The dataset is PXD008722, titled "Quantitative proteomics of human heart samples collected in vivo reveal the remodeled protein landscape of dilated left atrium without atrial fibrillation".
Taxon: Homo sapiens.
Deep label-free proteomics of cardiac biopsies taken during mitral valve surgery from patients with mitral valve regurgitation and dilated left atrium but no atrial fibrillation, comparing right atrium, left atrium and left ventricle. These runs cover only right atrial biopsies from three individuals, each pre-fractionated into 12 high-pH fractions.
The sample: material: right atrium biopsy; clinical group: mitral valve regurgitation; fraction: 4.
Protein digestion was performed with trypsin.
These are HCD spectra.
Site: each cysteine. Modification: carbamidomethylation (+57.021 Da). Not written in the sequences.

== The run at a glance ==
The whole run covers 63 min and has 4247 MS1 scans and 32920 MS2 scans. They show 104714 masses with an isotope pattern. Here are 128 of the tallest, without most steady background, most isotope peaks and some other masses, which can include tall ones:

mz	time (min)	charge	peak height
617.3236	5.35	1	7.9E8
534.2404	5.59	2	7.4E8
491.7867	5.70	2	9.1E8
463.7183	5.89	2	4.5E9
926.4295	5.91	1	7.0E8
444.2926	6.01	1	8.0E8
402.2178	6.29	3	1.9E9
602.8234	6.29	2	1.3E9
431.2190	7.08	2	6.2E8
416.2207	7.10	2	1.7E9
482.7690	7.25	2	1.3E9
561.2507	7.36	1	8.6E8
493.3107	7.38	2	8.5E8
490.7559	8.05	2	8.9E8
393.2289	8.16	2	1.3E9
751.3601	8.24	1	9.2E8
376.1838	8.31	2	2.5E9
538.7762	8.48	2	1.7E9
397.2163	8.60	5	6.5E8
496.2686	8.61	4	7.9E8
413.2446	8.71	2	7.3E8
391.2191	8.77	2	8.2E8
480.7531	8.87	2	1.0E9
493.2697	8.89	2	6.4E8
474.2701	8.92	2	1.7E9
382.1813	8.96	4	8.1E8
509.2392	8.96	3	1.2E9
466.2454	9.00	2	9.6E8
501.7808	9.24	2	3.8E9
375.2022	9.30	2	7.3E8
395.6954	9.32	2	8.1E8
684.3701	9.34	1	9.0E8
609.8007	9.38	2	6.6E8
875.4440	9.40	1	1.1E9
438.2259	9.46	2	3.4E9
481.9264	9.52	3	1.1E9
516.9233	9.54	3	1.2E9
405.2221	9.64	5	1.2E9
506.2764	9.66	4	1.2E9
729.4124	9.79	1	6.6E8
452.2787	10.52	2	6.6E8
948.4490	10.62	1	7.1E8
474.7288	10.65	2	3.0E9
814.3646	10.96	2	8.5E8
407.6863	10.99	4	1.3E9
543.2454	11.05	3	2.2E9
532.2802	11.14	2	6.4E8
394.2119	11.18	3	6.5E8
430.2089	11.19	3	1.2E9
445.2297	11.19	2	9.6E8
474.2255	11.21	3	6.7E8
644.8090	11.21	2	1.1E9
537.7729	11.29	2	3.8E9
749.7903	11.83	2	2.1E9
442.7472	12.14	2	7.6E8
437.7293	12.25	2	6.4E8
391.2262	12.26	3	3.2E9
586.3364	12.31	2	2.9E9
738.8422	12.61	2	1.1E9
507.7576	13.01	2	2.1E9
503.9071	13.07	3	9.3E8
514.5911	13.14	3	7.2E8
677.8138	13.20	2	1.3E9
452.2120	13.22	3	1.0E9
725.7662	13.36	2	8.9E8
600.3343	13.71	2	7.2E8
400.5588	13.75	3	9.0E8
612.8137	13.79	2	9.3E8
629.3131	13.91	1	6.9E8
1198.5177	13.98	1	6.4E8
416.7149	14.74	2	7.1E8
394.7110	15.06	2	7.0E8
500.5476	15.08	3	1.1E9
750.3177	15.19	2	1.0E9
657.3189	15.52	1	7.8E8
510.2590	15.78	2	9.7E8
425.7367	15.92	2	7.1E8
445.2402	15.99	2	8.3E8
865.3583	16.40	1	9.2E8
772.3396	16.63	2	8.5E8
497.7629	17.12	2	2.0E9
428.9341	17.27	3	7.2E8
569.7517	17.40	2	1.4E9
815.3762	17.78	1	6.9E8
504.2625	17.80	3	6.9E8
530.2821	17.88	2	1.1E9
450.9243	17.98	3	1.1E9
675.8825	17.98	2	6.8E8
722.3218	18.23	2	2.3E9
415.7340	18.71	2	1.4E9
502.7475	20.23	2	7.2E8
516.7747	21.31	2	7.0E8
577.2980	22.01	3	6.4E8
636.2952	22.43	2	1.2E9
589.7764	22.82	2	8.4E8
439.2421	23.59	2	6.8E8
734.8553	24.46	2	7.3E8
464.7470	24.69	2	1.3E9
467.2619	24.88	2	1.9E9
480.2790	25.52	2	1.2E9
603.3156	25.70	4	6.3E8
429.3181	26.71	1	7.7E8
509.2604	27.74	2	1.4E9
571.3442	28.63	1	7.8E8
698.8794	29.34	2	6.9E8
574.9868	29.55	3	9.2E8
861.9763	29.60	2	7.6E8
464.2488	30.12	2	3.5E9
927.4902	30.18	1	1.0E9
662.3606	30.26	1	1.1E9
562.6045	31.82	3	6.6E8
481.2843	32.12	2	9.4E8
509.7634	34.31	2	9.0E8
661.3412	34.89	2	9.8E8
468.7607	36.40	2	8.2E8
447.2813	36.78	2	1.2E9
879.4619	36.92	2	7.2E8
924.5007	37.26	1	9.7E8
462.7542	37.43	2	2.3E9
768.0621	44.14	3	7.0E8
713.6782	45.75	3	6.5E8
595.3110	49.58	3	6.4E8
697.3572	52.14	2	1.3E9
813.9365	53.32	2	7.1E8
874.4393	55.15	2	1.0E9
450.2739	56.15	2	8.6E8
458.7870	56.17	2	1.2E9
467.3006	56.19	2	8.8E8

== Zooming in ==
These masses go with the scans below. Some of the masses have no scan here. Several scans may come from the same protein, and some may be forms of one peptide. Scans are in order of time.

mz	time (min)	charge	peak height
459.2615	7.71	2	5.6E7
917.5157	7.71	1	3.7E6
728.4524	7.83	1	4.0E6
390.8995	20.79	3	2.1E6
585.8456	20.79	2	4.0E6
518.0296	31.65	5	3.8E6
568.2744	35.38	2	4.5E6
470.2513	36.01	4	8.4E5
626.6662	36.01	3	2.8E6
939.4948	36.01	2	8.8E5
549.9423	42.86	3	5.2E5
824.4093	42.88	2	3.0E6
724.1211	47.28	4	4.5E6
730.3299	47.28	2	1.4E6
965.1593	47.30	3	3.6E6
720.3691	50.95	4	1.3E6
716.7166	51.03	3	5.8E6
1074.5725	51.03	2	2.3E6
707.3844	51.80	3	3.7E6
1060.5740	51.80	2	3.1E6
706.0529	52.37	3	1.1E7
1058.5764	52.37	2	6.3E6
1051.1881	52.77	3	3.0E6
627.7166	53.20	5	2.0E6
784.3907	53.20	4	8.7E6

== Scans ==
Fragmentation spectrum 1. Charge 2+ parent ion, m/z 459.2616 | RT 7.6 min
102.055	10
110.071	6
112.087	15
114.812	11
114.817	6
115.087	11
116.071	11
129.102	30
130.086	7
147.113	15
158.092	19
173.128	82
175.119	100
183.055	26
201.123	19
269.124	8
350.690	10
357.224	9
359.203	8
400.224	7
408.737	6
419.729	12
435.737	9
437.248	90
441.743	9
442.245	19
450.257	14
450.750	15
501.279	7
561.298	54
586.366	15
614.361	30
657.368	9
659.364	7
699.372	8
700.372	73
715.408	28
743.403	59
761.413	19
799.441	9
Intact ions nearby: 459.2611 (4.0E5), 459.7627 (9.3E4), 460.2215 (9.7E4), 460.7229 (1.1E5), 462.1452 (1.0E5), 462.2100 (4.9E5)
Explained peaks: 175.119 -> y1, 173.128 -> a2, 700.372 -> y6-NH3, 743.403 -> b7, 561.298 -> y5, 614.361 -> b6, 715.408 -> a7, 201.123 -> b2, 158.092 -> y1-NH3, 450.750 -> prec-NH3^2+, 112.087 -> immonium R-NH3, 586.366 -> a6, 450.257 -> prec-H2O^2+, 350.690 -> y6-NH3^2+, 102.055 -> immonium E, 799.441 -> y7-NH3, 357.224 -> b3, 359.203 -> y6^2+, 501.279 -> b5, 408.737 -> y7^2+
First choice: TVRGSLER
ID confidence: near certain, 99%
Alternatives: -
From: Caveolae-associated protein 1 (CAVIN1, Q6NZI2)

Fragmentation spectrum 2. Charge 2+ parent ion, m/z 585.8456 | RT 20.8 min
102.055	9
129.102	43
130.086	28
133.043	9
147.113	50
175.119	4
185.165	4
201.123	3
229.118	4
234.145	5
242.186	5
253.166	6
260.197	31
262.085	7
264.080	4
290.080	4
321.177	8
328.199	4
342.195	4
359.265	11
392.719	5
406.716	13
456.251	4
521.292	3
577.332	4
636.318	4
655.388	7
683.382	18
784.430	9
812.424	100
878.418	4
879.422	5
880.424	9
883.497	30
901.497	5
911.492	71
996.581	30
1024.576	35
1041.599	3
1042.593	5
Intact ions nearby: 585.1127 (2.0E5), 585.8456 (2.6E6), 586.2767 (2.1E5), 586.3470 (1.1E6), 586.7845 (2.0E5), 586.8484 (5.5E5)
Explained peaks: 812.424 -> b7, 911.492 -> b8, 147.113 -> y1, 129.102 -> y1-H2O, 1024.576 -> b9, 260.197 -> y2, 996.581 -> a9, 883.497 -> a8, 130.086 -> y1-NH3, 683.382 -> b6, 406.716 -> b7^2+, 359.265 -> y3, 102.055 -> immonium E, 784.430 -> a7, 655.388 -> a6, 253.166 -> b2-NH3, 242.186 -> y2-H2O, 901.497 -> y8, 456.251 -> b4, 229.118 -> internal-VE, 577.332 -> prec-NH3^2+, 342.195 -> b6^2+, 201.123 -> internal-VE-CO
First choice: IREGQVEVLK
ID confidence: near certain, 99%
Alternatives: -
From: Caveolae-associated protein 1 (CAVIN1, Q6NZI2)

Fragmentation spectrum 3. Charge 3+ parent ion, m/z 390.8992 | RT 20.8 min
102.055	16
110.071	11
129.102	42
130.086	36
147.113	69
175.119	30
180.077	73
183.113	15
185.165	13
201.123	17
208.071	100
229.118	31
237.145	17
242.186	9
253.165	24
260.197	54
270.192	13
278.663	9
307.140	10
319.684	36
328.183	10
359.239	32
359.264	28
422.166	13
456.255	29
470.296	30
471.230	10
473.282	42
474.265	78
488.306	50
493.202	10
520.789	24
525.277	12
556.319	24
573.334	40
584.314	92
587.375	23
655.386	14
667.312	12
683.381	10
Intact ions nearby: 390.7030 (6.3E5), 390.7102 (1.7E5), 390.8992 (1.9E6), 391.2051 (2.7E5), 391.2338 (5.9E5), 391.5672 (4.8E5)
The same neutral mass as scan 2, in a different charge state and at about the same time. The peaks in common include that scan's b4, b6, y1, y2 and y3.
Explained peaks: 584.314 -> b5, 147.113 -> y1, 260.197 -> y2, 488.306 -> y4, 129.102 -> y1-H2O, 130.086 -> y1-NH3, 470.296 -> y4-H2O, 456.255 -> b4, 359.264 -> y3, 556.319 -> a5, 520.789 -> y9-NH3^2+, 253.165 -> b2-NH3, 587.375 -> y5, 102.055 -> immonium E, 655.386 -> a6, 270.192 -> b2, 328.183 -> internal-VEV, 683.381 -> b6, 471.230 -> internal-REGQ, 242.186 -> y2-H2O
First choice: IREGQVEVLK
ID confidence: near certain, 99%
Alternatives: -
From: Caveolae-associated protein 1 (CAVIN1, Q6NZI2)

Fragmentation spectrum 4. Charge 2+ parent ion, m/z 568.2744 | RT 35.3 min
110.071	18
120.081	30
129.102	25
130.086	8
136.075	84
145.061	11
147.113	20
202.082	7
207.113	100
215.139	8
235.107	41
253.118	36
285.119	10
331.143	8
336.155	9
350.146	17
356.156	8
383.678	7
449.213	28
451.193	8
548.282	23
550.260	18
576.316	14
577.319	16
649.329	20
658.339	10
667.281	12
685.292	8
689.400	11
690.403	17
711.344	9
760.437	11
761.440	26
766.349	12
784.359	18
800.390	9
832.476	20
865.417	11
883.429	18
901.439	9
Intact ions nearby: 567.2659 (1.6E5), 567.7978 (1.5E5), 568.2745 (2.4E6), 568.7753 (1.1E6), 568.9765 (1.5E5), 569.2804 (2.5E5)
Explained peaks: 207.113 -> a2, 136.075 -> immonium Y, 235.107 -> b2, 253.118 -> y2, 120.081 -> immonium F, 449.213 -> internal-PDHV, 548.282 -> internal-PDHVV, 110.071 -> immonium H, 784.359 -> b7, 883.429 -> b8, 350.146 -> internal-PDH, 667.281 -> b6-H2O, 766.349 -> b7-H2O, 865.417 -> b8-H2O, 901.439 -> y8, 800.390 -> y7, 711.344 -> internal-PDHVVY, 336.155 -> b3, 451.193 -> internal-TPDH, 685.292 -> b6, 383.678 -> b7-H2O^2+
First choice: SFTPDHVVYA
ID confidence: near certain, 99%
Alternatives: -
From: Caveolae-associated protein 1 (CAVIN1, Q6NZI2)

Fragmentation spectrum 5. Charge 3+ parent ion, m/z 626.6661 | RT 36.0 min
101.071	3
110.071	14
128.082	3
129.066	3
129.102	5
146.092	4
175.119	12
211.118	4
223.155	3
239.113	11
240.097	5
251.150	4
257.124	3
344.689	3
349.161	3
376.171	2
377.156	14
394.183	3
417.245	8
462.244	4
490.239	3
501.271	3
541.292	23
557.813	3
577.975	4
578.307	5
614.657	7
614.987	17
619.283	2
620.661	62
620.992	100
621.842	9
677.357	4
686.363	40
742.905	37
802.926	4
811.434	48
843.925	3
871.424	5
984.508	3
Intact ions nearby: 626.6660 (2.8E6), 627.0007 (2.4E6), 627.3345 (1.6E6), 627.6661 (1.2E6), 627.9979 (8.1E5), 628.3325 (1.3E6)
Explained peaks: 620.992 -> prec-NH3^3+, 620.661 -> prec-H2O^3+, 811.434 -> y13^2+, 686.363 -> y11^2+, 742.905 -> y12^2+, 541.292 -> y13^3+, 377.156 -> b3-NH3, 110.071 -> immonium H, 175.119 -> y1, 239.113 -> b2-H2O, 621.842 -> y10^2+, 417.245 -> y3, 871.424 -> y7-NH3, 240.097 -> b2-NH3, 677.357 -> y11-H2O^2+, 802.926 -> y13-NH3^2+, 251.150 -> internal-HI, 223.155 -> internal-HI-CO, 490.239 -> b4-NH3, 257.124 -> b2, 843.925 -> b14-NH3^2+, 557.813 -> y9^2+, 101.071 -> a1, 394.183 -> b3, 344.689 -> y5^2+, 984.508 -> y8-NH3, 501.271 -> y8^2+, 619.283 -> b5-NH3, 376.171 -> b3-H2O
First choice: QQHIEQLLAERDLER
ID confidence: near certain, 99%
Alternatives: -
From: CAP-Gly domain-containing linker protein 1 (CLIP1, P30622) (or a close relative)

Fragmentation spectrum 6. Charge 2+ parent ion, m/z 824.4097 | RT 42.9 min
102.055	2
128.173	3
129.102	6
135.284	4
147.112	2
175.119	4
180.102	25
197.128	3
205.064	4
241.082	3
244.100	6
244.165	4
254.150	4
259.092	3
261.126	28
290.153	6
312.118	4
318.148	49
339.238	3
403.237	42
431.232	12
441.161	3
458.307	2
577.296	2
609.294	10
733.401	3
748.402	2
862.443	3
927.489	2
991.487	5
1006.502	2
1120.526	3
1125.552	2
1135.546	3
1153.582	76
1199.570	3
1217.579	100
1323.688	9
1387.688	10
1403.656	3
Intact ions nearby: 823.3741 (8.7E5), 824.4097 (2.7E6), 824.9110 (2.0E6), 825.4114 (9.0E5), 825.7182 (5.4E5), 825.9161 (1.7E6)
Explained peaks: 1217.579 -> y10, 1153.582 -> y10-CH4SO, 318.148 -> b3, 403.237 -> a4, 261.126 -> b2, 431.232 -> b4, 609.294 -> y10^2+, 1387.688 -> y12, 1323.688 -> y12-CH4SO, 290.153 -> a3, 991.487 -> y8, 205.064 -> internal-M[Oxidation]G, 175.119 -> y1, 254.150 -> b3-CH4SO, 1199.570 -> y10-H2O, 862.443 -> y7, 259.092 -> internal-EE, 241.082 -> internal-EE-H2O, 1120.526 -> y9, 733.401 -> y6, 197.128 -> b2-CH4SO, 927.489 -> y8-CH4SO, 102.055 -> immonium E, 458.307 -> y4, 577.296 -> y10-CH4SO^2+
First choice: IM[Oxidation]GIPEEEQM[Oxidation]GLLR
ID confidence: near certain, 99%
Alternatives: -
From: Myosin-9 (MYH9, P35579)

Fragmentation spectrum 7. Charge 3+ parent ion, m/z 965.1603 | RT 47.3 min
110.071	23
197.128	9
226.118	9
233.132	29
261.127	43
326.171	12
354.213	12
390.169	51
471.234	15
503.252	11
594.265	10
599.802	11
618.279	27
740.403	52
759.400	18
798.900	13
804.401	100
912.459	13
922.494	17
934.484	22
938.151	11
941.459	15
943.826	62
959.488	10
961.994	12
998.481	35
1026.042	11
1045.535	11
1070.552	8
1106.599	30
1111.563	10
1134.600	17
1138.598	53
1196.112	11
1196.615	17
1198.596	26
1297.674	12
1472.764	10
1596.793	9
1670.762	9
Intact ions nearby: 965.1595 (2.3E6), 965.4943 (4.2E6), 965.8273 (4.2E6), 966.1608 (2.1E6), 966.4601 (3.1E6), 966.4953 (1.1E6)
Explained peaks: 804.401 -> y8, 943.826 -> prec-CH4SO^3+, 1138.598 -> y23^2+, 740.403 -> y8-CH4SO, 390.169 -> b3, 261.127 -> b2, 998.481 -> y10, 1106.599 -> y23-CH4SO^2+, 233.132 -> a2, 618.279 -> b5, 1198.596 -> y12, 110.071 -> immonium H, 934.484 -> y10-CH4SO, 1196.615 -> y24^2+ 13C, 1134.600 -> y12-CH4SO, 471.234 -> y9^2+, 941.459 -> y9, 912.459 -> y19^2+, 798.900 -> b15^2+, 1297.674 -> b11, 326.171 -> b3-CH4SO, 354.213 -> internal-PQK, 961.994 -> y20^2+, 599.802 -> y12^2+, 503.252 -> b4, 1045.535 -> b20^2+, 1196.112 -> y24^2+, 1026.042 -> y21^2+, 959.488 -> prec-NH3^3+, 594.265 -> y6, 1111.563 -> y11, 226.118 -> internal-PQ, 197.128 -> b2-CH4SO, 1596.793 -> b15, 1070.552 -> b9
First choice: M[Oxidation]LEIDPQKVNINGGAVSLGHPIGM[Oxidation]SGAR
ID confidence: near certain, 99%
Alternatives: -
From: Acetyl-CoA acetyltransferase, mitochondrial (ACAT1, P24752)

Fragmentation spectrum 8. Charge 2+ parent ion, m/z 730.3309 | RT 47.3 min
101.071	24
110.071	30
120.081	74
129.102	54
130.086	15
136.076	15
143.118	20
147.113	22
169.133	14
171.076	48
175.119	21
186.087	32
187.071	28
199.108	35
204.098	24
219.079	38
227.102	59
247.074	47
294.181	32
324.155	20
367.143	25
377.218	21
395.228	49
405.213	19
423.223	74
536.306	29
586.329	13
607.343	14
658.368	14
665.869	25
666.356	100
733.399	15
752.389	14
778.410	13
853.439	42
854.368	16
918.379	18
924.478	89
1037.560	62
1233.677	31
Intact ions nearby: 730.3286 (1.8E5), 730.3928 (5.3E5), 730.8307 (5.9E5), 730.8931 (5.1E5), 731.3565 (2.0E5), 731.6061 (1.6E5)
Explained peaks: 120.081 -> immonium F, 247.074 -> b2, 219.079 -> a2, 186.087 -> y2-H2O, 187.071 -> y2-NH3, 204.098 -> y2, 101.071 -> immonium Q, 136.076 -> immonium Y, 778.410 -> y7
First choice: DMASNYKELGFQG
ID confidence: very likely, 90%
Alternatives: -
From: Myoglobin (MB, P02144)

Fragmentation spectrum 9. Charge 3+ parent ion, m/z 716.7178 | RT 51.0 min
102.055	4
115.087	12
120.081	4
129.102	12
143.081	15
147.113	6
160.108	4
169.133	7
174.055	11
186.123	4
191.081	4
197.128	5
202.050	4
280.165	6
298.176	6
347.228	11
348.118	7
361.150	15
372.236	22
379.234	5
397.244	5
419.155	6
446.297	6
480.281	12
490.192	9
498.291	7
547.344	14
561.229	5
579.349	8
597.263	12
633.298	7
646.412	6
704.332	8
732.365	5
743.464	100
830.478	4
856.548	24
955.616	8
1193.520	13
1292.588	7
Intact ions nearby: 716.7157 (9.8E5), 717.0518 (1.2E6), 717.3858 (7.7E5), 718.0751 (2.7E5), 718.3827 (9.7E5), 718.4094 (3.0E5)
Explained peaks: 743.464 -> y7, 856.548 -> y8, 372.236 -> y7^2+, 143.081 -> b2, 361.150 -> b3, 547.344 -> y5, 1193.520 -> b11, 129.102 -> y1-H2O, 597.263 -> b11^2+, 115.087 -> a2, 347.228 -> y3, 490.192 -> b4, 955.616 -> y9, 1292.588 -> b12, 498.291 -> internal-PVTVT, 169.133 -> internal-PV-CO, 348.118 -> internal-W[Dioxidation]E, 298.176 -> internal-PVT, 419.155 -> internal-AW[Dioxidation]E, 280.165 -> internal-PVT-H2O, 147.113 -> y1, 646.412 -> y6, 446.297 -> y4, 561.229 -> b5, 197.128 -> internal-PV, 397.244 -> internal-PVTV, 120.081 -> immonium F, 102.055 -> immonium E, 186.123 -> internal-GK
First choice: AAW[Dioxidation]EAGKFGNEVIPVTVTVK
ID confidence: very likely, 90%
Alternatives: -
From: Acetyl-CoA acetyltransferase, mitochondrial (ACAT1, P24752)

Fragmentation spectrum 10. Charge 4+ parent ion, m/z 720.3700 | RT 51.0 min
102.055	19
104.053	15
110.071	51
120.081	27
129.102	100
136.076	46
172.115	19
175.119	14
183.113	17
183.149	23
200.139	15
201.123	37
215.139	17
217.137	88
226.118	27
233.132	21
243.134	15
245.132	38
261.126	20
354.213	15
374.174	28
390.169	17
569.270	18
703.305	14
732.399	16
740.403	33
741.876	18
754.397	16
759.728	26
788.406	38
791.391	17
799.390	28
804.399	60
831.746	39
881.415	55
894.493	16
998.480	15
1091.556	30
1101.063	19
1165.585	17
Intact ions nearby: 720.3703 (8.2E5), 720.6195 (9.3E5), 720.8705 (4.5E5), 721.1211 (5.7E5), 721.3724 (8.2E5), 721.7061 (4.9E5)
Explained peaks: 217.137 -> a2, 804.399 -> y8, 110.071 -> immonium H, 245.132 -> b2, 740.403 -> y8-CH4SO, 374.174 -> b3, 799.390 -> y17^2+, 759.728 -> y23^3+, 102.055 -> immonium E, 741.876 -> y16^2+, 104.053 -> immonium M, 354.213 -> internal-PQK, 998.480 -> y10, 175.119 -> y1
First choice: MLEIDPQKVNIN[Deamidated]GGAVSLGHPIGM[Oxidation]SGAR
ID confidence: likely, 80%
Alternatives: -
From: Acetyl-CoA acetyltransferase, mitochondrial (ACAT1, P24752), if the peptide is right

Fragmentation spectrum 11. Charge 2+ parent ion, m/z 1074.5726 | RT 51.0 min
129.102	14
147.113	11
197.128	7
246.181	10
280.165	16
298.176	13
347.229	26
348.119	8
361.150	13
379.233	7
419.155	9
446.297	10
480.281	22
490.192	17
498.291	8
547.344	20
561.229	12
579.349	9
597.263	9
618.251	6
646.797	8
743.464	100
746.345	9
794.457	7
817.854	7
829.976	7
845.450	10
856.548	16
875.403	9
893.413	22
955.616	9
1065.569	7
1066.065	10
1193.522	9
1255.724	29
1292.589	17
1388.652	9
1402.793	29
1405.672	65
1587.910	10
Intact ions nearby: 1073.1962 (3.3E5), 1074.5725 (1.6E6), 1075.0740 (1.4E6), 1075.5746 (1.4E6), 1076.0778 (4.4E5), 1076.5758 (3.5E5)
The same neutral mass as scan 9, in a different charge state and at about the same time. The peaks in common include that scan's b12, y1, y3, y4, y5, y7, y8 and y9.
Explained peaks: 743.464 -> y7, 1405.672 -> b13, 1255.724 -> y12, 1402.793 -> y13, 347.229 -> y3, 893.413 -> b8, 547.344 -> y5, 490.192 -> b4, 1292.589 -> b12, 856.548 -> y8, 280.165 -> internal-PVT-H2O, 129.102 -> y1-H2O, 298.176 -> internal-PVT, 361.150 -> b3, 561.229 -> b5, 147.113 -> y1, 1066.065 -> prec-NH3^2+, 1587.910 -> y15, 446.297 -> y4, 246.181 -> y2, 597.263 -> b11^2+, 746.345 -> b7, 1193.522 -> b11, 875.403 -> b8-H2O, 1388.652 -> b13-NH3, 955.616 -> y9, 419.155 -> internal-AW[Dioxidation]E, 498.291 -> internal-PVTVT, 646.797 -> b12^2+, 348.119 -> internal-W[Dioxidation]E, 1065.569 -> prec-H2O^2+, 794.457 -> y15^2+, 829.976 -> y16^2+, 197.128 -> internal-PV, 618.251 -> b6
First choice: AAW[Dioxidation]EAGKFGNEVIPVTVTVK
ID confidence: very likely, 85%
Alternatives: -
From: Acetyl-CoA acetyltransferase, mitochondrial (ACAT1, P24752)

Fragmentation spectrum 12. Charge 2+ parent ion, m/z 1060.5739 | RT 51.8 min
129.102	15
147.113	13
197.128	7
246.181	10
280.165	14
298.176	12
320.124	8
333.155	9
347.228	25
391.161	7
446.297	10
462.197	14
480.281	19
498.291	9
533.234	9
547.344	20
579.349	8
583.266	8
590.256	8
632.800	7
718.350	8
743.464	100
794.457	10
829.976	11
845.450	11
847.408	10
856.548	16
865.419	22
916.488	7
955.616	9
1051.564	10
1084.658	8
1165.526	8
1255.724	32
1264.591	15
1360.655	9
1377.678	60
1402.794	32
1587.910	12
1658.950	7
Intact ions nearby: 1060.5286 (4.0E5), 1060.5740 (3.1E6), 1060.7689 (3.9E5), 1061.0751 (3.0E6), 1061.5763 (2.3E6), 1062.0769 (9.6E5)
Against scan 11, the neutral mass is about 28.00 Da lighter. The peaks in common include that scan's y7, y8, y9, y12, y13, y15, y15^2+ and y16^2+. Shifted by that mass: scan 11's b3 to 333.155, b4 to 462.197, b5 to 533.234, b6 to 590.256, b7 to 718.350.
Explained peaks: 743.464 -> y7, 1377.678 -> b13, 1402.794 -> y13, 1255.724 -> y12, 347.228 -> y3, 865.419 -> b8, 547.344 -> y5, 856.548 -> y8, 1264.591 -> b12, 129.102 -> y1-H2O, 280.165 -> internal-PVT-H2O, 462.197 -> b4, 147.113 -> y1, 1587.910 -> y15, 298.176 -> internal-PVT, 829.976 -> y16^2+, 847.408 -> b8-H2O, 794.457 -> y15^2+, 446.297 -> y4, 1051.564 -> prec-H2O^2+, 246.181 -> y2, 1360.655 -> b13-NH3, 533.234 -> b5, 333.155 -> b3, 498.291 -> internal-PVTVT, 955.616 -> y9, 718.350 -> b7, 320.124 -> internal-W[Trp->Kynurenin]E, 583.266 -> b11^2+, 1084.658 -> y10, 590.256 -> b6, 1165.526 -> b11, 1658.950 -> y16, 632.800 -> b12^2+, 391.161 -> internal-AW[Trp->Kynurenin]E, 197.128 -> internal-PV
First choice: AAW[Trp->Kynurenin]EAGKFGNEVIPVTVTVK
ID confidence: very likely, 85%
Alternatives: -
From: Acetyl-CoA acetyltransferase, mitochondrial (ACAT1, P24752)

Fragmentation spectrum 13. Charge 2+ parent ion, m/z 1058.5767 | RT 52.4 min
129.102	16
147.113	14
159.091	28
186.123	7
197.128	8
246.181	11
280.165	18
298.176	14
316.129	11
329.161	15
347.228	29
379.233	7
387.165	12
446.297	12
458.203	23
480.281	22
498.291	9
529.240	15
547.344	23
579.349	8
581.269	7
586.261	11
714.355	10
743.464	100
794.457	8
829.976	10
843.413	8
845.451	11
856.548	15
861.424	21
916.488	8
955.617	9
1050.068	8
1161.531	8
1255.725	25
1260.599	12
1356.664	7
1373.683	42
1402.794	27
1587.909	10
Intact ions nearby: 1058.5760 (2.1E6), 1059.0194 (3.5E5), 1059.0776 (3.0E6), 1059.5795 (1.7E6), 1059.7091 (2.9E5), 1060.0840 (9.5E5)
Compared with scan 12, the neutral mass is about 3.99 Da lighter. Recurring here: scan 12's y7, y8, y9, y12, y13, y15, y15^2+ and y16^2+. Shifted by that mass: that scan's b3 to 329.161, b4 to 458.203, b5 to 529.240, b6 to 586.261, b7 to 714.355.
Explained peaks: 743.464 -> y7, 1373.683 -> b13, 347.228 -> y3, 159.091 -> immonium W, 1402.794 -> y13, 1255.725 -> y12, 547.344 -> y5, 458.203 -> b4, 861.424 -> b8, 280.165 -> internal-PVT-H2O, 129.102 -> y1-H2O, 856.548 -> y8, 529.240 -> b5, 329.161 -> b3, 298.176 -> internal-PVT, 147.113 -> y1, 1260.599 -> b12, 446.297 -> y4, 387.165 -> internal-AWE, 246.181 -> y2, 316.129 -> internal-WE, 586.261 -> b6, 829.976 -> y16^2+, 1587.909 -> y15, 714.355 -> b7, 498.291 -> internal-PVTVT, 955.617 -> y9, 794.457 -> y15^2+, 1161.531 -> b11, 1050.068 -> prec-NH3^2+, 843.413 -> b8-H2O, 197.128 -> internal-PV, 186.123 -> internal-GK, 1356.664 -> b13-NH3, 581.269 -> b11^2+
First choice: AAWEAGKFGNEVIPVTVTVK
ID confidence: near certain, 99%
Alternatives: -
From: Acetyl-CoA acetyltransferase, mitochondrial (ACAT1, P24752)

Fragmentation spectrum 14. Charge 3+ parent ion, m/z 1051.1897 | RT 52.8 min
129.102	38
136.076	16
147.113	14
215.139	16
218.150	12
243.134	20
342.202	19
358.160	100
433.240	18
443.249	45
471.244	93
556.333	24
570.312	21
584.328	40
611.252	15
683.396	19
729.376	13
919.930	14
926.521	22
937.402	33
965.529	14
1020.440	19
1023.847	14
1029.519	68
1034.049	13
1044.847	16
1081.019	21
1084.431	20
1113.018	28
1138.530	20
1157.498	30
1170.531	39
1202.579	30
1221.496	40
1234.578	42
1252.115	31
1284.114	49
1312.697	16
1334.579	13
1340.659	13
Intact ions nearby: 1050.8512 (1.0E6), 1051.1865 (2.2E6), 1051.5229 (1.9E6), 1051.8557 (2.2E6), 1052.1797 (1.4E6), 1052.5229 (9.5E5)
Explained peaks: 358.160 -> b3, 471.244 -> b4, 1029.519 -> prec-CH4SO^3+, 1284.114 -> y23^2+, 443.249 -> a4, 1234.578 -> y22^2+, 1221.496 -> y11, 584.328 -> b5, 1170.531 -> y21^2+, 129.102 -> y1-H2O, 937.402 -> y9, 1252.115 -> y23-CH4SO^2+, 1157.498 -> y11-CH4SO, 1202.579 -> y22-CH4SO^2+, 1113.018 -> y20^2+, 556.333 -> a5, 926.521 -> b8, 1081.019 -> y20-CH4SO^2+, 1138.530 -> y21-CH4SO^2+, 1084.431 -> y10, 243.134 -> b2, 342.202 -> internal-DLI, 1020.440 -> y10-CH4SO, 683.396 -> b6, 433.240 -> y4, 215.139 -> a2, 136.076 -> immonium Y, 1312.697 -> b12, 1044.847 -> prec-H2O^3+, 611.252 -> y11^2+, 919.930 -> y16^2+, 965.529 -> b17^2+, 147.113 -> y1, 1034.049 -> b18^2+, 1334.579 -> y12, 1340.659 -> y24^2+, 218.150 -> y2
First choice: LEDLIVKDGLTDVYNKIHM[Oxidation]GSCAENTAK selected as M+1
ID confidence: near certain, 99%
Alternatives: -
From: Acetyl-CoA acetyltransferase, mitochondrial (ACAT1, P24752)

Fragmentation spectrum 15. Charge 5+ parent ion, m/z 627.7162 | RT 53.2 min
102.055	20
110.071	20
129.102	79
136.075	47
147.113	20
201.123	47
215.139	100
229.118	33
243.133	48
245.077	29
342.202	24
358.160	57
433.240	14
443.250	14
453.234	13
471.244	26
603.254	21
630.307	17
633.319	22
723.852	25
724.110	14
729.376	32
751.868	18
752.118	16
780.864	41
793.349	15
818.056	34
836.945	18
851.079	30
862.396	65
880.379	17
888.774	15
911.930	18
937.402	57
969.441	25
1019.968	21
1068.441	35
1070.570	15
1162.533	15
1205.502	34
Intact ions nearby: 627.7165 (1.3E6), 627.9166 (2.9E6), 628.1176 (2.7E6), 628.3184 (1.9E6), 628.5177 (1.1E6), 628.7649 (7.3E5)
Explained peaks: 215.139 -> a2, 129.102 -> y1-H2O, 862.396 -> y15^2+, 358.160 -> b3, 937.402 -> y9, 243.133 -> b2, 201.123 -> y2-NH3, 136.075 -> immonium Y, 780.864 -> y14^2+, 1068.441 -> y10, 1205.502 -> y11, 818.056 -> y22^3+, 229.118 -> internal-DL, 851.079 -> y23^3+, 245.077 -> internal-ED, 471.244 -> b4, 969.441 -> y17^2+, 342.202 -> internal-DLI, 633.319 -> y6, 1019.968 -> y18^2+, 603.254 -> y11^2+, 147.113 -> y1, 110.071 -> immonium H, 102.055 -> immonium E, 911.930 -> y16^2+, 880.379 -> y8, 1162.533 -> y21^2+, 793.349 -> y7, 888.774 -> y24^3+, 433.240 -> y4, 443.250 -> a4, 453.234 -> b4-H2O
First choice: LEDLIVKDGLTDVYNKIHMGSCAENTAK
ID confidence: near certain, 99%
Alternatives: -
From: Acetyl-CoA acetyltransferase, mitochondrial (ACAT1, P24752)

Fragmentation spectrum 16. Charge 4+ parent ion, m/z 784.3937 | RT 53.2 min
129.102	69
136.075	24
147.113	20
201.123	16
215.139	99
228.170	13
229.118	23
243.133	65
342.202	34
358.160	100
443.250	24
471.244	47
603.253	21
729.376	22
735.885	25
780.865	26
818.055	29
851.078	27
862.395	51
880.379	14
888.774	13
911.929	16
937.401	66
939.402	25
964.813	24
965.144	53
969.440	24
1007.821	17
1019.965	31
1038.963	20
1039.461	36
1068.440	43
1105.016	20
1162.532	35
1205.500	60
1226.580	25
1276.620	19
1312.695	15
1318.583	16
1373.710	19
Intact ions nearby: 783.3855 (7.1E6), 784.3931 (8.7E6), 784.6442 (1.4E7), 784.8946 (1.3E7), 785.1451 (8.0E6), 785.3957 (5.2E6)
Same neutral mass as scan 15, at another charge and at about the same time. The peaks in common include that scan's y15^2+, y16^2+, y17^2+, y18^2+, y21^2+, y22^3+, y23^3+ and y24^3+.
Explained peaks: 358.160 -> b3, 215.139 -> a2, 129.102 -> y1-H2O, 937.401 -> y9, 243.133 -> b2, 1205.500 -> y11, 965.144 -> y26^3+ 13C, 862.395 -> y15^2+, 471.244 -> b4, 1068.440 -> y10, 1162.532 -> y21^2+, 342.202 -> internal-DLI, 1019.965 -> y18^2+, 818.055 -> y22^3+, 851.078 -> y23^3+, 780.865 -> y14^2+, 1226.580 -> y22^2+, 969.440 -> y17^2+, 964.813 -> y26^3+, 443.250 -> a4, 136.075 -> immonium Y, 229.118 -> internal-DL, 603.253 -> y11^2+, 147.113 -> y1, 1105.016 -> y20^2+, 1007.821 -> y27^3+, 911.929 -> y16^2+, 1318.583 -> y12, 201.123 -> y2-NH3, 1312.695 -> b12, 880.379 -> y8, 228.170 -> internal-VK, 888.774 -> y24^3+
First choice: LEDLIVKDGLTDVYNKIHMGSCAENTAK
ID confidence: near certain, 99%
Alternatives: -
From: Acetyl-CoA acetyltransferase, mitochondrial (ACAT1, P24752)

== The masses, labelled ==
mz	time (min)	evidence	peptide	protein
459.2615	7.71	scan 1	TVRGSLER	CAVIN1
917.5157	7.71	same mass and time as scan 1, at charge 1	TVRGSLER	CAVIN1
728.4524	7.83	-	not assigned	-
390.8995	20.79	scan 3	IREGQVEVLK	CAVIN1
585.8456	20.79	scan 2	IREGQVEVLK	CAVIN1
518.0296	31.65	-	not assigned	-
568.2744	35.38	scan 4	SFTPDHVVYA	CAVIN1
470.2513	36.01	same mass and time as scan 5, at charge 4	QQHIEQLLAERDLER	CLIP1 (or a close relative)
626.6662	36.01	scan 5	QQHIEQLLAERDLER	CLIP1 (or a close relative)
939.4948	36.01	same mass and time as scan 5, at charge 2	QQHIEQLLAERDLER	CLIP1 (or a close relative)
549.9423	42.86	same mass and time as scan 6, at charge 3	IM[Oxidation]GIPEEEQM[Oxidation]GLLR	MYH9
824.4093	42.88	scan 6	IM[Oxidation]GIPEEEQM[Oxidation]GLLR	MYH9
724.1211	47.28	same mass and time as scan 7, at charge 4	M[Oxidation]LEIDPQKVNINGGAVSLGHPIGM[Oxidation]SGAR	ACAT1
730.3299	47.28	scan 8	DMASNYKELGFQG	MB
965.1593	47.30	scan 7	M[Oxidation]LEIDPQKVNINGGAVSLGHPIGM[Oxidation]SGAR	ACAT1
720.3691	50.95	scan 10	MLEIDPQKVNIN[Deamidated]GGAVSLGHPIGM[Oxidation]SGAR (uncertain)	ACAT1, if the peptide is right
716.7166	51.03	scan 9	AAW[Dioxidation]EAGKFGNEVIPVTVTVK	ACAT1
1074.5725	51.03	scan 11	AAW[Dioxidation]EAGKFGNEVIPVTVTVK	ACAT1
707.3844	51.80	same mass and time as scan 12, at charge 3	AAW[Trp->Kynurenin]EAGKFGNEVIPVTVTVK	ACAT1
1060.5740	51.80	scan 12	AAW[Trp->Kynurenin]EAGKFGNEVIPVTVTVK	ACAT1
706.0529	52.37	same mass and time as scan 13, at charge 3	AAWEAGKFGNEVIPVTVTVK	ACAT1
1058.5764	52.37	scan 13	AAWEAGKFGNEVIPVTVTVK	ACAT1
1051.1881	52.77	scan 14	LEDLIVKDGLTDVYNKIHM[Oxidation]GSCAENTAK selected as M+1	ACAT1
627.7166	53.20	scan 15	LEDLIVKDGLTDVYNKIHMGSCAENTAK	ACAT1
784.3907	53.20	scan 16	LEDLIVKDGLTDVYNKIHMGSCAENTAK	ACAT1

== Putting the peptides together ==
- Scans 1, 2, 3 and 4: 3 peptides of Caveolae-associated protein 1 (CAVIN1, Q6NZI2). These scans cover residues 123-130, 300-309 and 328-337 of its 390 residues.
- Scans 7, 9, 11, 12, 13, 14, 15 and 16: 3 peptides of Acetyl-CoA acetyltransferase, mitochondrial (ACAT1, P24752). These scans cover residues 175-202, 224-243 and 366-393 of its 427 residues. Scan 10 may belong here too.